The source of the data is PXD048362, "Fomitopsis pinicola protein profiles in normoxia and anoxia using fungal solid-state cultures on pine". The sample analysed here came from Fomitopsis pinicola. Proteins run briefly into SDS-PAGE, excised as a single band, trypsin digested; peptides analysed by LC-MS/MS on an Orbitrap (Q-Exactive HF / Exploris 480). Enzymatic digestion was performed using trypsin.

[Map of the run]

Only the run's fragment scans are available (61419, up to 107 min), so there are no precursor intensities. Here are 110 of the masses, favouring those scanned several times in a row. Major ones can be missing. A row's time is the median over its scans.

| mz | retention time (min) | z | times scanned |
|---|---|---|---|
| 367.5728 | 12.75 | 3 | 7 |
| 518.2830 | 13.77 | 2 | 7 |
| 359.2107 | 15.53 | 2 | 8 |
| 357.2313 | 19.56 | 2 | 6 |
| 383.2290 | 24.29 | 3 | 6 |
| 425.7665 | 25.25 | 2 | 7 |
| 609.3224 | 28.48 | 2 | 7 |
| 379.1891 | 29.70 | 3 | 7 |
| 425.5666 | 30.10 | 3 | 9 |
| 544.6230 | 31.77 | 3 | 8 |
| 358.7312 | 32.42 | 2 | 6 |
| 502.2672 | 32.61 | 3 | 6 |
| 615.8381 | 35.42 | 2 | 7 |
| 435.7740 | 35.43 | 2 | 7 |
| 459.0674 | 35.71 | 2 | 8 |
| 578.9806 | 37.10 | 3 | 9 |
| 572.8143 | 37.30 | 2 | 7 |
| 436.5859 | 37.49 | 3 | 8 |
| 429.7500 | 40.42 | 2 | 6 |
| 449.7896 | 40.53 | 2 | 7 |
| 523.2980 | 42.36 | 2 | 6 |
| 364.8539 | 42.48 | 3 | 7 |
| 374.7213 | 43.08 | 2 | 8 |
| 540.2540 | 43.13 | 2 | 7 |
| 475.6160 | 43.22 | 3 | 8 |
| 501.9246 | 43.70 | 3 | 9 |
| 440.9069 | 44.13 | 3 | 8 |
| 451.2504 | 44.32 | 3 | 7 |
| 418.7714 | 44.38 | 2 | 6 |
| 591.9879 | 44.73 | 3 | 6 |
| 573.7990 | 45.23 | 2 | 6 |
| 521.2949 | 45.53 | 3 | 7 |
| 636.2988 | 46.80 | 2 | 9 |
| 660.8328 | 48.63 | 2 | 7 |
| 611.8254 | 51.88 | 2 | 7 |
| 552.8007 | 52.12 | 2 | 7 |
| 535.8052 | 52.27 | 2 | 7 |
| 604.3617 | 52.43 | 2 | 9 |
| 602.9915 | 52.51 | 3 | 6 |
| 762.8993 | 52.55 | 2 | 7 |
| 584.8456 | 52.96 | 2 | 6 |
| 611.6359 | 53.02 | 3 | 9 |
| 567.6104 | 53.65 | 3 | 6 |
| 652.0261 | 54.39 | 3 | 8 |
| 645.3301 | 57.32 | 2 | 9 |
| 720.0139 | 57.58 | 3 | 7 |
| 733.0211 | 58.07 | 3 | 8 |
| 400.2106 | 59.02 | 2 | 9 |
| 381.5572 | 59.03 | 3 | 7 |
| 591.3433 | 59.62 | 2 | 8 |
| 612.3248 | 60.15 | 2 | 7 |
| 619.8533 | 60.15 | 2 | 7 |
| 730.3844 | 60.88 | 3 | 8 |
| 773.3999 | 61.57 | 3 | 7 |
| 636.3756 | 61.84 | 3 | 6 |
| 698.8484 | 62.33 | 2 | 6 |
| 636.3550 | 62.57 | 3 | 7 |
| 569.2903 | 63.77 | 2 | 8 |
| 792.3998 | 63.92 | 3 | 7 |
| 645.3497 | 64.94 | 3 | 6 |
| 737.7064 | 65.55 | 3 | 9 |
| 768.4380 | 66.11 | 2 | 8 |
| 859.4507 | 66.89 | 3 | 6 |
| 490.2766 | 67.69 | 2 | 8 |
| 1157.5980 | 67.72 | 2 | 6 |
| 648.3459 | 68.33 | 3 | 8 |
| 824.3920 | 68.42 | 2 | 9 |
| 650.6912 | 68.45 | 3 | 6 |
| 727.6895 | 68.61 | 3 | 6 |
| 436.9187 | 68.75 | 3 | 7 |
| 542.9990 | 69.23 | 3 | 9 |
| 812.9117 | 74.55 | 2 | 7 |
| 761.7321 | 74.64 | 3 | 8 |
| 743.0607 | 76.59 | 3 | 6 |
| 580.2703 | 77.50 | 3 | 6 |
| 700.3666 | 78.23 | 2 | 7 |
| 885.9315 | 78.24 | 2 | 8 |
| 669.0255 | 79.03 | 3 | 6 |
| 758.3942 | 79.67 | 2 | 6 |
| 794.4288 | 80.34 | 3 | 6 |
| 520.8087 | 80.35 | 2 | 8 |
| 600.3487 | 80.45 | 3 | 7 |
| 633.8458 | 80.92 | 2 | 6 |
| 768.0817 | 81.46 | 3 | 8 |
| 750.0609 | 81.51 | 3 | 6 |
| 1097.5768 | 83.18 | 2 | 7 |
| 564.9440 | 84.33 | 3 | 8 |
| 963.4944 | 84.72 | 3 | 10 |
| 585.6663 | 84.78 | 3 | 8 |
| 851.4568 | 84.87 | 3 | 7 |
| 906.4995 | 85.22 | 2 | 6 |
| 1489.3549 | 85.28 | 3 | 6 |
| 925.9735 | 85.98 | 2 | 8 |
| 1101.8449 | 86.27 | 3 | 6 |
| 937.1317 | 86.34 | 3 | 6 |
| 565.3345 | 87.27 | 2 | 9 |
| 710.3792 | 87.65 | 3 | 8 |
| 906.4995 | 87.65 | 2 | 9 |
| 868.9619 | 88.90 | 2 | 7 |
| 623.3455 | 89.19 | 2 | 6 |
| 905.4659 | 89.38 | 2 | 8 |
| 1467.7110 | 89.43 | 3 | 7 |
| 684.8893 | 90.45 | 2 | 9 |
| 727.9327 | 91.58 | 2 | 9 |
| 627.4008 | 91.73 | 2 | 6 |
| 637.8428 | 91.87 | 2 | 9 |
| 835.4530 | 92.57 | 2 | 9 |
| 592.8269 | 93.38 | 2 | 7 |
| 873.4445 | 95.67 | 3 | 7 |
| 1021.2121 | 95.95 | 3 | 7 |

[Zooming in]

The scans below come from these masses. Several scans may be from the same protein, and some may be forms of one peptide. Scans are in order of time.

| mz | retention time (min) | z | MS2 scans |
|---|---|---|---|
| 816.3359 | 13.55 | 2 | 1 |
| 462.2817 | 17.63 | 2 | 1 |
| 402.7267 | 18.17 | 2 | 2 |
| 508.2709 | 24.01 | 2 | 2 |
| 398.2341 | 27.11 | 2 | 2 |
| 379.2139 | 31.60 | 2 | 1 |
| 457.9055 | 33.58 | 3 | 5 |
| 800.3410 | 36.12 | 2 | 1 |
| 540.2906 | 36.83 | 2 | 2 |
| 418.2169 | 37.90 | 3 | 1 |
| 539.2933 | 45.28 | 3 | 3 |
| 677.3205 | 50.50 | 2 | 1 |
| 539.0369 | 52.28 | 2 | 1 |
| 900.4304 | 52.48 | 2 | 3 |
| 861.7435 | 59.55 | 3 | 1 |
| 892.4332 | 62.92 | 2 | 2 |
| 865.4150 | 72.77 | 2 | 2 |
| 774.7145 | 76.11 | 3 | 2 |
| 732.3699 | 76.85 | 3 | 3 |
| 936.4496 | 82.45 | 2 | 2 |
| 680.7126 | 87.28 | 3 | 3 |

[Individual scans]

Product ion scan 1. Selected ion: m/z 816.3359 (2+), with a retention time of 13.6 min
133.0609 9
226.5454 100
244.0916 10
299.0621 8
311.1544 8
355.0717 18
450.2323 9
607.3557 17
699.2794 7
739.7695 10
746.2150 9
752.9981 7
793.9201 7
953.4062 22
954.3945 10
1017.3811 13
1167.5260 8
Fragment annotation:
450.2323	y4+
1017.3811	y9+
244.0916	b2+ +DQ
Leading candidate: DQGTNVSM(ox)M(ox)ADSTSR
Match probability: 60%
Next best: none close

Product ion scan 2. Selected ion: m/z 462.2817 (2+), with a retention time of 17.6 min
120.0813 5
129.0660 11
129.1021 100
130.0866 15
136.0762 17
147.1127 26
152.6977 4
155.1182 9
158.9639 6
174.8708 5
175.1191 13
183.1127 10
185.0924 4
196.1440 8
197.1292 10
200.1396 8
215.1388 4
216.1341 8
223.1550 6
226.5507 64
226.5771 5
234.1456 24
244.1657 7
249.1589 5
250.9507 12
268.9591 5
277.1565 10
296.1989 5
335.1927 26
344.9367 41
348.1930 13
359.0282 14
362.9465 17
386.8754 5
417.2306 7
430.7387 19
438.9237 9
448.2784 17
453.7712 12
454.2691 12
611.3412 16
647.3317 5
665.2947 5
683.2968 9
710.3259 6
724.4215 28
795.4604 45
Fragment annotation:
147.1127	y1+ +K
234.1456	y2+ +S
335.1927	y3+ +T
448.2784	y4+ +L
611.3412	y5+ +Y
724.4215	y6+ +L
795.4604	y7+ +A
200.1396	b2+ +KA
129.1021	y1-H2O+
130.0866	y1-NH3+
216.1341	y2-H2O+
183.1127	b2-NH3+
296.1989	b3-NH3+
453.7712	prec-NH3++
348.1930	internal-ALY
136.0762	immonium Y
454.2691	prec-NH3++ isotope
Leading candidate: KALYLTSK
Match probability: 99%
Next best: none close

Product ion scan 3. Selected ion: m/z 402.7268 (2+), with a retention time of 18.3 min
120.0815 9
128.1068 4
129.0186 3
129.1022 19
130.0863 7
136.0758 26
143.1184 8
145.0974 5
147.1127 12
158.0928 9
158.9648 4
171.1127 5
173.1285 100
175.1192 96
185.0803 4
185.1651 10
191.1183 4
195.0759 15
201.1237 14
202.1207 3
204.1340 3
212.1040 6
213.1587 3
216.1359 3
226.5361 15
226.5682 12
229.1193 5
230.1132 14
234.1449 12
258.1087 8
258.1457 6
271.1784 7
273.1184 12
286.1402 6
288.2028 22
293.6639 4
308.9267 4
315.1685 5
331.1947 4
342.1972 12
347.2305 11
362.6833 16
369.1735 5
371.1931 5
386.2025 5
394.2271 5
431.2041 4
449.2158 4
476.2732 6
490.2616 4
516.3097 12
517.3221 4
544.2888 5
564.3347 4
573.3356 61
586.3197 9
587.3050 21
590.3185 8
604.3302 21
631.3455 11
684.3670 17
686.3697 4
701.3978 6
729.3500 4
Fragment annotation:
147.1127	y1+ +K
234.1449	y2+ +S
347.2305	y3+ +L
476.2732	y4+ +E
604.3302	y5+ +Q
201.1237	b2+ +SI
129.1022	y1-H2O+
130.0863	y1-NH3+
216.1359	y2-H2O+
586.3197	y5-H2O+
587.3050	y5-NH3+
293.6639	y5-H2O++
173.1285	a2+
371.1931	internal-IQE
Leading candidate: SIQELSK
Match probability: 85%
Next best: none close

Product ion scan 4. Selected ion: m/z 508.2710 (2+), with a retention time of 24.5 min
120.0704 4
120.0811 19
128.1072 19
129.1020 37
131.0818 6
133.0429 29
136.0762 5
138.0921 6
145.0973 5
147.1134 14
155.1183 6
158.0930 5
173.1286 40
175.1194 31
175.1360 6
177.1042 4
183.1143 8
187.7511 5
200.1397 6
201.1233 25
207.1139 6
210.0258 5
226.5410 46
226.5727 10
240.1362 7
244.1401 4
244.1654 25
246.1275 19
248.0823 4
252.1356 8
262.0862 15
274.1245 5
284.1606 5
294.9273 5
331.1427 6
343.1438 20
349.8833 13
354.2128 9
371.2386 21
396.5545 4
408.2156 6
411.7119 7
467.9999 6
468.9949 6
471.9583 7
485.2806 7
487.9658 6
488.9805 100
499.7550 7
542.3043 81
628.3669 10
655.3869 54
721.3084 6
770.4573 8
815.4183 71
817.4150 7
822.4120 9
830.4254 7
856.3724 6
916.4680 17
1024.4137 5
Fragment annotation:
175.1194	y1+ +R
371.2386	y3+ +PV
485.2806	y4+ +N
542.3043	y5+ +G
655.3869	y6+ +L
815.4183	y7+ +C(cam)
408.2156	y7++
916.4680	y8+ +T
201.1233	b2+ +VT
158.0930	y1-NH3+
354.2128	y3-NH3+
183.1143	b2-H2O+
343.1438	b3-H2O+
173.1286	a2+
499.7550	prec-NH3++
246.1275	internal-C(cam)L-CO
262.0862	internal-TC(cam)
274.1245	internal-C(cam)L
331.1427	internal-C(cam)LG
133.0429	immonium C(cam)
Leading candidate: VTC(cam)LGNPVR
Match probability: 99%
Next best: none close

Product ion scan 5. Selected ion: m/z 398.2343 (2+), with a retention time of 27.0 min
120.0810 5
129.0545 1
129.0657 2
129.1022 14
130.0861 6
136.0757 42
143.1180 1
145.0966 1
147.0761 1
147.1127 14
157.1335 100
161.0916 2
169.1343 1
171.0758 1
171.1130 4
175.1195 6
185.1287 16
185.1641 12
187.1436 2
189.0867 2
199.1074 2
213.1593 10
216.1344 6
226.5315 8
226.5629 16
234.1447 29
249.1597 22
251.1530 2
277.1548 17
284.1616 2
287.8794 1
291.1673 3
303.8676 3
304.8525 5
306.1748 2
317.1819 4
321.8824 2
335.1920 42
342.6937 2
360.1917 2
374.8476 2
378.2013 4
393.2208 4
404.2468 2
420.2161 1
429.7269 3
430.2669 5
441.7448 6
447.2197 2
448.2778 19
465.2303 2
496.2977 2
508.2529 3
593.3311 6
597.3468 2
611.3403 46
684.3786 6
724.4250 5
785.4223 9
Against scan 2, this peptide measures about 128.09 Da lighter. Recurring here: that scan's y1+, y2+, y3+, y4+, y5+ and y6+.
Fragment annotation:
147.1127	y1+ +K
234.1447	y2+ +S
335.1920	y3+ +T
448.2778	y4+ +L
611.3403	y5+ +Y
306.1748	y5++
724.4250	y6+ +L
185.1287	b2+ +AL
129.1022	y1-H2O+
130.0861	y1-NH3+
216.1344	y2-H2O+
317.1819	y3-H2O+
430.2669	y4-H2O+
593.3311	y5-H2O+
157.1335	a2+
161.0916	internal-TS-CO
171.0758	internal-TS-H2O
189.0867	internal-TS
249.1597	internal-LY-CO
277.1548	internal-LY
360.1917	internal-YLT-H2O
378.2013	internal-YLT
136.0757	immonium Y
Leading candidate: ALYLTSK
Match probability: 99%
Next best: none close
Probable second peptide in the scan: VLVPTSTHIAR/3 at m/z 398.57, with y1+ 175.1195, b2+ 213.1593, y4+ 496.2977, y5+ 597.3468, y6+ 684.3786, y7+ 785.4223

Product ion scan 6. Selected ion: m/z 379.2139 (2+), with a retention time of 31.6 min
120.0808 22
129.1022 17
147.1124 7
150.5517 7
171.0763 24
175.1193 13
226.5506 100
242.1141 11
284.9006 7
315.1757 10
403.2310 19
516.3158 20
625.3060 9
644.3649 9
Fragment annotation:
147.1124	y1+ +K
403.2310	y4+ +ANA
516.3158	y5+ +L
644.3649	y7+ +GA
171.0763	b2+ +(ac)-AG
242.1141	b3+ +A
129.1022	y1-H2O+
Leading candidate: (ac)-AGALANAK
Match probability: 99%
Next best: none close

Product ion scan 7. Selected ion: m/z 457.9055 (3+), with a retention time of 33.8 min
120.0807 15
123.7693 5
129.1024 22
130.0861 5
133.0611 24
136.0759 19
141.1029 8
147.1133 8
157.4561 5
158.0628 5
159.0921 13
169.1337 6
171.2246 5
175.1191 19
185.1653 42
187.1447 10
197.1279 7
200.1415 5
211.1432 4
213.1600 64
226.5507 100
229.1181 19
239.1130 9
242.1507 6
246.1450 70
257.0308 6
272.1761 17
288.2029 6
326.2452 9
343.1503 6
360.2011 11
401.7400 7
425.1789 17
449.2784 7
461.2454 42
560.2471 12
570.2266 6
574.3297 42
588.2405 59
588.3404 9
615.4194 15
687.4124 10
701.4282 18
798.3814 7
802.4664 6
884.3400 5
Fragment annotation:
175.1191	y1+ +R
360.2011	y3+ +GQ
461.2454	y4+ +T
574.3297	y5+ +L
687.4124	y6+ +L
239.1130	b2+ +HT
425.1789	b4+ +AD
588.2405	b5+ +Y
343.1503	b6++ +P
798.3814	b7+ +L
570.2266	b5-H2O+
560.2471	a5+
136.0759	immonium Y
Leading candidate: HTADYPLLTGQR
Match probability: 99%
Next best: none close

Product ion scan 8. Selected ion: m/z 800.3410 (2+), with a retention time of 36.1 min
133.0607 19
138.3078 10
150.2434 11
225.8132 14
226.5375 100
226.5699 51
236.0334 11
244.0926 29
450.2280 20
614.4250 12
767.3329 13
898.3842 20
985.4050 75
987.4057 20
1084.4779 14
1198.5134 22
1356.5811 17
Fragment annotation:
450.2280	y4+
767.3329	y7+ +MAD
898.3842	y8+ +M
985.4050	y9+ +S
1084.4779	y10+ +V
1198.5134	y11+ +N
1356.5811	y13+ +GT
244.0926	b2+ +DQ
Leading candidate: DQGTNVSMMADSTSR
Match probability: 99%
Next best: none close

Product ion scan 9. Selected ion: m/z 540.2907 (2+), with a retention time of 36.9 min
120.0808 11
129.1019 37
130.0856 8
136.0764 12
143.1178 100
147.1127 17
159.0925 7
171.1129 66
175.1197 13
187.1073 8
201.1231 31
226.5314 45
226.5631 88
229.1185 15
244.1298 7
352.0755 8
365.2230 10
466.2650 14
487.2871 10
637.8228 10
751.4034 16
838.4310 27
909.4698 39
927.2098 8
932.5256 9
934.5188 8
Fragment annotation:
147.1127	y1+ +K
365.2230	y3+ +FA
466.2650	y4+ +T
751.4034	y7+ +GDI
838.4310	y8+ +S
909.4698	y9+ +A
171.1129	b2+ +AV
129.1019	y1-H2O+
130.0856	y1-NH3+
201.1231	y2-NH3+
143.1178	a2+
229.1185	internal-DI
120.0808	immonium F
Leading candidate: AVASGDITFAK
Match probability: 95%
Next best: none close

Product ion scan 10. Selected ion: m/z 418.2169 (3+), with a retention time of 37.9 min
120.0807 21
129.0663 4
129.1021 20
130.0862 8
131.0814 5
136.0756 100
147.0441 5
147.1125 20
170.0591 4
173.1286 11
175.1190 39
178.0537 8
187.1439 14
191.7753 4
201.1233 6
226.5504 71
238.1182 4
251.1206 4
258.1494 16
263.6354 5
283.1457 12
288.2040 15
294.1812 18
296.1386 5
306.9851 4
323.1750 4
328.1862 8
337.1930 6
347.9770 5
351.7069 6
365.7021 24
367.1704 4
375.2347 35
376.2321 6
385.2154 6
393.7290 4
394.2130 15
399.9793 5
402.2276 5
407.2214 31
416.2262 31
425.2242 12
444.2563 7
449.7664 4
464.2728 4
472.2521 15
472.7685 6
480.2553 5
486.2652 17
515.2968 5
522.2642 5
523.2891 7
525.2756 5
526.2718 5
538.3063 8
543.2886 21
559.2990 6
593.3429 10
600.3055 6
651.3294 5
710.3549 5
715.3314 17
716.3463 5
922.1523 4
Fragment annotation:
147.1125	y1+ +K
294.1812	y2+ +F
425.2242	y3+ +M
538.3063	y4+ +I
710.3549	y6+ +GD
385.2154	b3+ +IRD
472.2521	b4+ +S
543.2886	b5+ +A
600.3055	b6+ +G
715.3314	b7+ +D
129.1021	y1-H2O+
130.0862	y1-NH3+
525.2756	b5-H2O+
263.6354	b5-NH3++
444.2563	a4+
515.2968	a5+
120.0807	immonium F
Leading candidate: IRDSAGDIMFK
Match probability: 50%
Next best: IRDSAGDLMFK 50%
I/L variants: identical fragment masses.

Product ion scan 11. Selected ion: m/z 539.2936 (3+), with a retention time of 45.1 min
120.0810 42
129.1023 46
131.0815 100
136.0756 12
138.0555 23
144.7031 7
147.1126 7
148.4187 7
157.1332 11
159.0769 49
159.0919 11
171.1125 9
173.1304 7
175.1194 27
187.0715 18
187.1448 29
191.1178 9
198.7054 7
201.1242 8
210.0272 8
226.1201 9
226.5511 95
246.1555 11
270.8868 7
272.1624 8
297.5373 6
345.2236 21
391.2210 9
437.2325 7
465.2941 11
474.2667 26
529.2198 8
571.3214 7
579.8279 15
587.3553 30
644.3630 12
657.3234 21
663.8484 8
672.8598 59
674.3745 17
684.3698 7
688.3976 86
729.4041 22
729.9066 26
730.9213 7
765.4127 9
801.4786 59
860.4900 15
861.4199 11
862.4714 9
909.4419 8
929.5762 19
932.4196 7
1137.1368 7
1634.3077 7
Fragment annotation:
175.1194	y1+ +R
246.1555	y2+ +A
345.2236	y3+ +V
474.2667	y4+ +E
587.3553	y5+ +L
688.3976	y6+ +T
801.4786	y7+ +I
929.5762	y8+ +K
465.2941	y8++
579.8279	y10++ +ND
672.8598	y12++ +GE
729.4041	y13++ +L
159.0769	b2+ +SA
272.1624	b3+ +L
571.3214	y10-NH3++
663.8484	y12-H2O++
131.0815	a2+
171.1125	internal-LG
187.0715	internal-GE
729.9066	y13++ isotope
Leading candidate: SALGENDKITLEVAR
Match probability: 99%
Next best: none close

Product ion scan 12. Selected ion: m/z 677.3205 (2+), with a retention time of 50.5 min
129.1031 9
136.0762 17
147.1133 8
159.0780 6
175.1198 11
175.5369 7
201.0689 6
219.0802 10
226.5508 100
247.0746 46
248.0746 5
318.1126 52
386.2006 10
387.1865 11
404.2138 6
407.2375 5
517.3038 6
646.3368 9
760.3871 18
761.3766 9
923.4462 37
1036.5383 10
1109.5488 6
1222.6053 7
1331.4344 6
Fragment annotation:
147.1133	y1+ +K
404.2138	y3+ +QE
517.3038	y4+ +I
646.3368	y5+ +E
760.3871	y6+ +N
923.4462	y7+ +Y
1036.5383	y8+ +L
1222.6053	y10+ +DA
247.0746	b2+ +MD
318.1126	b3+ +A
129.1031	y1-H2O+
386.2006	y3-H2O+
387.1865	y3-NH3+
219.0802	a2+
136.0762	immonium Y
Leading candidate: MDALYNEIQEK
Match probability: 99%
Next best: none close

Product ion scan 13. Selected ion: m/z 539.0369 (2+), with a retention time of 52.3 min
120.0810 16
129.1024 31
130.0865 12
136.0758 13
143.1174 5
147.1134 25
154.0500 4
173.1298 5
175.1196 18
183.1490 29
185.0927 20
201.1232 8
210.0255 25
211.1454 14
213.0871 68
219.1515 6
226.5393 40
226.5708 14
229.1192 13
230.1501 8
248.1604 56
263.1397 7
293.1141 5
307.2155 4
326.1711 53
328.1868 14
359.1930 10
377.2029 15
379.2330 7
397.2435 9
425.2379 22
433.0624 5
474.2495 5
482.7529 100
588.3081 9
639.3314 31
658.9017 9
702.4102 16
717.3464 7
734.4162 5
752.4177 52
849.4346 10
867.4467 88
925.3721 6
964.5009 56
Fragment annotation: -
Leading candidate: unidentified
Several fragments fit a peptide of similar m/z: LPDLVYETK/2 at m/z 539.30, with y1+ 147.1134, b2+ 211.1454, y2+ 248.1604, b3+ 326.1711, y3+ 377.2029, y5+ 639.3314, y6+ 752.4177, y7+ 867.4467, y8+ 964.5009

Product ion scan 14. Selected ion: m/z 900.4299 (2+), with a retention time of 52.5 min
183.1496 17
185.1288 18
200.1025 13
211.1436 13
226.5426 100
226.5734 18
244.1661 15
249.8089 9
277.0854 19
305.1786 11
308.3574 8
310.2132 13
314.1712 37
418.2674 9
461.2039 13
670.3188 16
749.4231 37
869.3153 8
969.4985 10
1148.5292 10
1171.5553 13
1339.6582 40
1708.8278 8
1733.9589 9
Fragment annotation:
305.1786	y3+ +GTK
418.2674	y4+ +L
749.4231	y7+ +PAY
969.4985	y9+ +GY
1171.5553	y11+ +DS
1339.6582	y13+ +PA
670.3188	y13++
185.1288	b2+ +LA
314.1712	b3+ +E
461.2039	b4+ +M(ox)
277.0854	internal-EM(ox)
Leading candidate: LAEM(ox)PADSGYPAYLGTK
Match probability: 99%
Next best: none close

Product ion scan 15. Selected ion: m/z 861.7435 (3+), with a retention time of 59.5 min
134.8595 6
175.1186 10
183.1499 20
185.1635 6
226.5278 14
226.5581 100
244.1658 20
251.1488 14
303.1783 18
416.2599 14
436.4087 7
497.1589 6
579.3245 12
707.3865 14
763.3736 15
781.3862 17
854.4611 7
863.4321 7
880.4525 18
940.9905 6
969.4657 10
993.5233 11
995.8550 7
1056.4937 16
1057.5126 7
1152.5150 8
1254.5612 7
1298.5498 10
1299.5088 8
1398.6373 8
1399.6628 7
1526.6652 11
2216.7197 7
Fragment annotation:
175.1186	y1+ +R
303.1783	y2+ +Q
416.2599	y3+ +I
579.3245	y4+ +Y
707.3865	y5+ +Q
854.4611	y6+ +F
969.4657	y7+ +D
1056.4937	y8+ +S
251.1488	b2+ +LH
781.3862	b8+
880.4525	b9+ +V
993.5233	b10+ +I
763.3736	b8-H2O+
Leading candidate: LHAVGDSTVIGASGDM(ox)SDFQYIQR
Match probability: 99%
Next best: none close

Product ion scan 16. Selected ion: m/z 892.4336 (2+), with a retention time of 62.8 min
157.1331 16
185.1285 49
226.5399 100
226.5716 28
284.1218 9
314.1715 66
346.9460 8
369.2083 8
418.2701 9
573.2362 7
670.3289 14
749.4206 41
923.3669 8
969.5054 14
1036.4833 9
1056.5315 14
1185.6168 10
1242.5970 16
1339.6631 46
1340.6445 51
Against scan 14, this peptide measures about 15.99 Da lighter. Shared peaks include scan 14's b2+, b3+, y4+, y7+, y9+, y13+ and y13++.
Fragment annotation:
418.2701	y4+
749.4206	y7+ +PAY
969.5054	y9+ +GY
1056.5315	y10+ +S
1242.5970	y12+ +AD
1339.6631	y13+ +P
670.3289	y13++
185.1285	b2+ +LA
314.1715	b3+ +E
157.1331	a2+
Leading candidate: LAEMPADSGYPAYLGTK
Match probability: 99%
Next best: none close

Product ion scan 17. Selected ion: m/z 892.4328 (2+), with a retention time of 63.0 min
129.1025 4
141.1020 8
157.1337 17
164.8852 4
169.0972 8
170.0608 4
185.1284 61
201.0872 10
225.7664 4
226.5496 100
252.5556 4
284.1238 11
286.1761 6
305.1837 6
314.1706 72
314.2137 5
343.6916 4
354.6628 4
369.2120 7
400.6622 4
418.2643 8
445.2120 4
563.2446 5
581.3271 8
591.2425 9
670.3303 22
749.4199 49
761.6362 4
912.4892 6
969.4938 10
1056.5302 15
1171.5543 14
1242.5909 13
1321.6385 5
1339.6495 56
The same precursor as scan 16 and at about the same time. Recurring here: scan 16's b3+, y4+, y7+, y9+, y10+, y12+, y13+ and y13++.
Fragment annotation:
305.1837	y3+ +GTK
418.2643	y4+ +L
581.3271	y5+ +Y
749.4199	y7+ +PA
912.4892	y8+ +Y
969.4938	y9+ +G
1056.5302	y10+ +S
1171.5543	y11+ +D
1242.5909	y12+ +A
1339.6495	y13+ +P
670.3303	y13++
185.1284	b2+ +LA
314.1706	b3+ +E
445.2120	b4+ +M
129.1025	y1-H2O+
1321.6385	y13-H2O+
157.1337	a2+
286.1761	a3+
141.1020	internal-PA-CO
169.0972	internal-PA
201.0872	internal-AE
284.1238	internal-PAD
591.2425	internal-PADSGY
Leading candidate: LAEMPADSGYPAYLGTK
Match probability: 99%
Next best: none close

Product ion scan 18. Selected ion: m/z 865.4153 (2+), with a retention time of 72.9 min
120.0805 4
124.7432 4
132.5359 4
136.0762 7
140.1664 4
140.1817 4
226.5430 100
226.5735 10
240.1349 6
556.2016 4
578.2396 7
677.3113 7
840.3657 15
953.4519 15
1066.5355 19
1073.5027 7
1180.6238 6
Fragment annotation:
578.2396	y5+
677.3113	y6+ +V
840.3657	y7+ +Y
953.4519	y8+ +I
1066.5355	y9+ +I
120.0805	immonium F
136.0762	immonium Y
Leading candidate: FSNSDIIIYVGC(cam)GER
Match probability: 90%
Next best: none close

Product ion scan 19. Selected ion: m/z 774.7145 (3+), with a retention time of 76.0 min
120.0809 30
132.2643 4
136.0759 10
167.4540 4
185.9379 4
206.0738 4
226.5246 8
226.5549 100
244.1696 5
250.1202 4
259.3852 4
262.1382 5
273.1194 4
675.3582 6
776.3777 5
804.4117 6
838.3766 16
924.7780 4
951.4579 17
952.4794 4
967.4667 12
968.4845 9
Fragment annotation:
262.1382	y2+ +DK
675.3582	y6+
804.4117	y7+ +E
967.4667	y8+ +Y
838.3766	b9+
951.4579	b10+ +I
120.0809	immonium F
136.0759	immonium Y
Leading candidate: VGDHISGGDIFGTVYENSLVDK
Match probability: 90%
Next best: none close

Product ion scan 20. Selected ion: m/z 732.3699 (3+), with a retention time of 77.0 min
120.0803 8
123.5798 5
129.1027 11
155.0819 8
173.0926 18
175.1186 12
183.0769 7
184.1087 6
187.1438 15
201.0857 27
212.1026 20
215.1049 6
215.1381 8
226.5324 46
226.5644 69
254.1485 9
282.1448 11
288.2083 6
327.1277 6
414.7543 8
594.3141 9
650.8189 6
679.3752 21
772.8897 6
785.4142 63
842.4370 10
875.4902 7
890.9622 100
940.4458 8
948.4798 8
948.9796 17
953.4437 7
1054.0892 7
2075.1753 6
Fragment annotation:
175.1186	y1+ +R
414.7543	y7++
679.3752	y12++
785.4142	y14++ +PD
842.4370	y15++ +N
890.9622	y16++ +P
948.4798	y17++ +D
201.0857	b2+ +EA
183.0769	b2-H2O+
282.1448	b3-H2O+
173.0926	a2+
184.1087	internal-PN-CO
187.1438	internal-IT-CO
212.1026	internal-PN
215.1381	internal-IT
327.1277	internal-DPN
948.9796	y17++ isotope
Leading candidate: EAVDPNPDAITEDAAREILR
Match probability: 90%
Next best: none close

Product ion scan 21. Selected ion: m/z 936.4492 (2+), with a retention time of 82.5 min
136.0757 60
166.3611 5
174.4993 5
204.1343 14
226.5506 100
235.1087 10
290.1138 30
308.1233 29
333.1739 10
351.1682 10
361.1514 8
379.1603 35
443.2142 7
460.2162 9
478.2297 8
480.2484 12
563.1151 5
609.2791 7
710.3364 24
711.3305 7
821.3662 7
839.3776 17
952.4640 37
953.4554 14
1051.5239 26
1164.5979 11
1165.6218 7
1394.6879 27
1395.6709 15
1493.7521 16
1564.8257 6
Fragment annotation:
204.1343	y2+ +GK
333.1739	y3+ +E
480.2484	y4+ +F
609.2791	y5+ +E
710.3364	y6+ +T
839.3776	y7+ +E
952.4640	y8+ +L
1051.5239	y9+ +V
1164.5979	y10+ +I
1394.6879	y12+ +DD
1493.7521	y13+ +V
308.1233	b3+ +GSY
379.1603	b4+ +A
478.2297	b5+ +V
821.3662	b8+ +DDI
290.1138	b3-H2O+
361.1514	b4-H2O+
460.2162	b5-H2O+
351.1682	a4+
235.1087	internal-YA
443.2142	internal-VDDI
136.0757	immonium Y
Leading candidate: GSYAVDDIVLETEFEGK
Match probability: 99%
Next best: none close

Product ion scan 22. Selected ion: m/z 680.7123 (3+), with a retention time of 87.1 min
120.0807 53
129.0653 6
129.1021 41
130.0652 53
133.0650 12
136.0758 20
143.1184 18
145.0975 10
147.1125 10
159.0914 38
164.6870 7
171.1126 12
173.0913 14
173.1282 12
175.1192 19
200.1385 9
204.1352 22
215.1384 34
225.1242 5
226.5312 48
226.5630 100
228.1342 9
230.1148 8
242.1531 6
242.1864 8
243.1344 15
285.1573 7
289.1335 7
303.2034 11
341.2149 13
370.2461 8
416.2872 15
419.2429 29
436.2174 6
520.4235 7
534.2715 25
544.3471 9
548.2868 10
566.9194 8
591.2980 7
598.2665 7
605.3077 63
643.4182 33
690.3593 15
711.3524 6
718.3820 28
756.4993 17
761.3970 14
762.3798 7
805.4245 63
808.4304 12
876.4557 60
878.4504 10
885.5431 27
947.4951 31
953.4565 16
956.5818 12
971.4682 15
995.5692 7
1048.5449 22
Fragment annotation:
147.1125	y1+ +K
204.1352	y2+ +G
303.2034	y3+ +V
416.2872	y4+ +L
544.3471	y5+ +Q
643.4182	y6+ +V
756.4993	y7+ +I
885.5431	y8+ +E
956.5818	y9+ +A
243.1344	b2+ +EI
971.4682	b8+
129.1021	y1-H2O+
225.1242	b2-H2O+
953.4565	b8-H2O+
534.2715	b9-NH3++
690.3593	b12-H2O++
215.1384	a2+
Leading candidate: EILQKEDDLAEIVQLVGK
Match probability: 99%
Next best: none close
Probable second peptide in the scan: LKQQYFWTAASLADIMR/3 at m/z 681.36, with y1+ 175.1192, b2+ 242.1864, b3+ 370.2461, y3+ 419.2429, y5+ 605.3077, y7+ 805.4245, y9+ 947.4951, y10+ 1048.5449

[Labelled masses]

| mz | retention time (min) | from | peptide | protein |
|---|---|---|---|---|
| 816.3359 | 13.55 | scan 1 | DQGTNVSM(ox)M(ox)ADSTSR (uncertain) | V-type proton ATPase catalytic subunit A (S8FXR3), if the peptide is right |
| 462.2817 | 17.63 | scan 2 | KALYLTSK | GroES-like protein (A0A165NSC7) |
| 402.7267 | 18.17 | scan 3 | SIQELSK | V-type proton ATPase catalytic subunit A (S8FXR3) |
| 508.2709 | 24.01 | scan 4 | VTC(cam)LGNPVR | V-type proton ATPase catalytic subunit A (S8FXR3) |
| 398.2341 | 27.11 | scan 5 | ALYLTSK | GroES-like protein (A0A165NSC7) |
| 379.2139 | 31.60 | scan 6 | (ac)-AGALANAK | V-type proton ATPase catalytic subunit A (S8FXR3) |
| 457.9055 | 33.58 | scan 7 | HTADYPLLTGQR | V-type proton ATPase catalytic subunit A (S8FXR3) |
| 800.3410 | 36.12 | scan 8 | DQGTNVSMMADSTSR | V-type proton ATPase catalytic subunit A (S8FXR3) |
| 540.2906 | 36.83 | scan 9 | AVASGDITFAK | V-type proton ATPase catalytic subunit A (S8FXR3) |
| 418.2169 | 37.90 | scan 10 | IRDSAGDIMFK (I or L uncertain) | V-type proton ATPase catalytic subunit A (S8FXR3) |
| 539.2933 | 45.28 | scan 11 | SALGENDKITLEVAR | V-type proton ATPase catalytic subunit A (S8FXR3) |
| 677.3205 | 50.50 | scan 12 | MDALYNEIQEK | V-type proton ATPase catalytic subunit A (S8FXR3) |
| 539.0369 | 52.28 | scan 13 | unknown | - |
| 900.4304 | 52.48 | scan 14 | LAEM(ox)PADSGYPAYLGTK | V-type proton ATPase catalytic subunit A (S8FXR3) |
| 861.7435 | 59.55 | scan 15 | LHAVGDSTVIGASGDM(ox)SDFQYIQR | Proteasome subunit beta (S8FEL5) |
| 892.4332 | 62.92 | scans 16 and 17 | LAEMPADSGYPAYLGTK | V-type proton ATPase catalytic subunit A (S8FXR3) |
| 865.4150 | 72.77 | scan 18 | FSNSDIIIYVGC(cam)GER | V-type proton ATPase catalytic subunit A (S8FXR3) |
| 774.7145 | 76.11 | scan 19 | VGDHISGGDIFGTVYENSLVDK | V-type proton ATPase catalytic subunit A (S8FXR3) |
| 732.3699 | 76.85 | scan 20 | EAVDPNPDAITEDAAREILR | Proteasome subunit beta (S8FEL5) |
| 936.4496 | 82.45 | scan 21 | GSYAVDDIVLETEFEGK | V-type proton ATPase catalytic subunit A (S8FXR3) |
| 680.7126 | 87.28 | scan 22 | EILQKEDDLAEIVQLVGK | V-type proton ATPase catalytic subunit A (S8FXR3) |

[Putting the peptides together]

- Scans 2 and 5: 2 peptides of GroES-like protein (DAEQUDRAFT_729357, A0A165NSC7, Daedalea quercina). These scans cover residues 5-12 of its 349 residues.
- Scans 3, 4, 6, 7, 8, 9, 10, 11, 12, 14, 16, 17, 18, 19, 21 and 22: 14 peptides of V-type proton ATPase catalytic subunit A (FOMPIDRAFT_148267, S8FXR3, Fomitopsis schrenkii). These scans cover residues 2-9, 114-120, 148-169, 189-205, 227-238, 272-286, 345-359, 371-387, 398-406, 487-519, 560-581 and 601-611 of its 617 residues. Scan 1 may belong here too.
- Scans 15 and 20: 2 peptides of Proteasome subunit beta (FOMPIDRAFT_144359, S8FEL5, Fomitopsis schrenkii). These scans cover residues 83-106 and 193-212 of its 265 residues.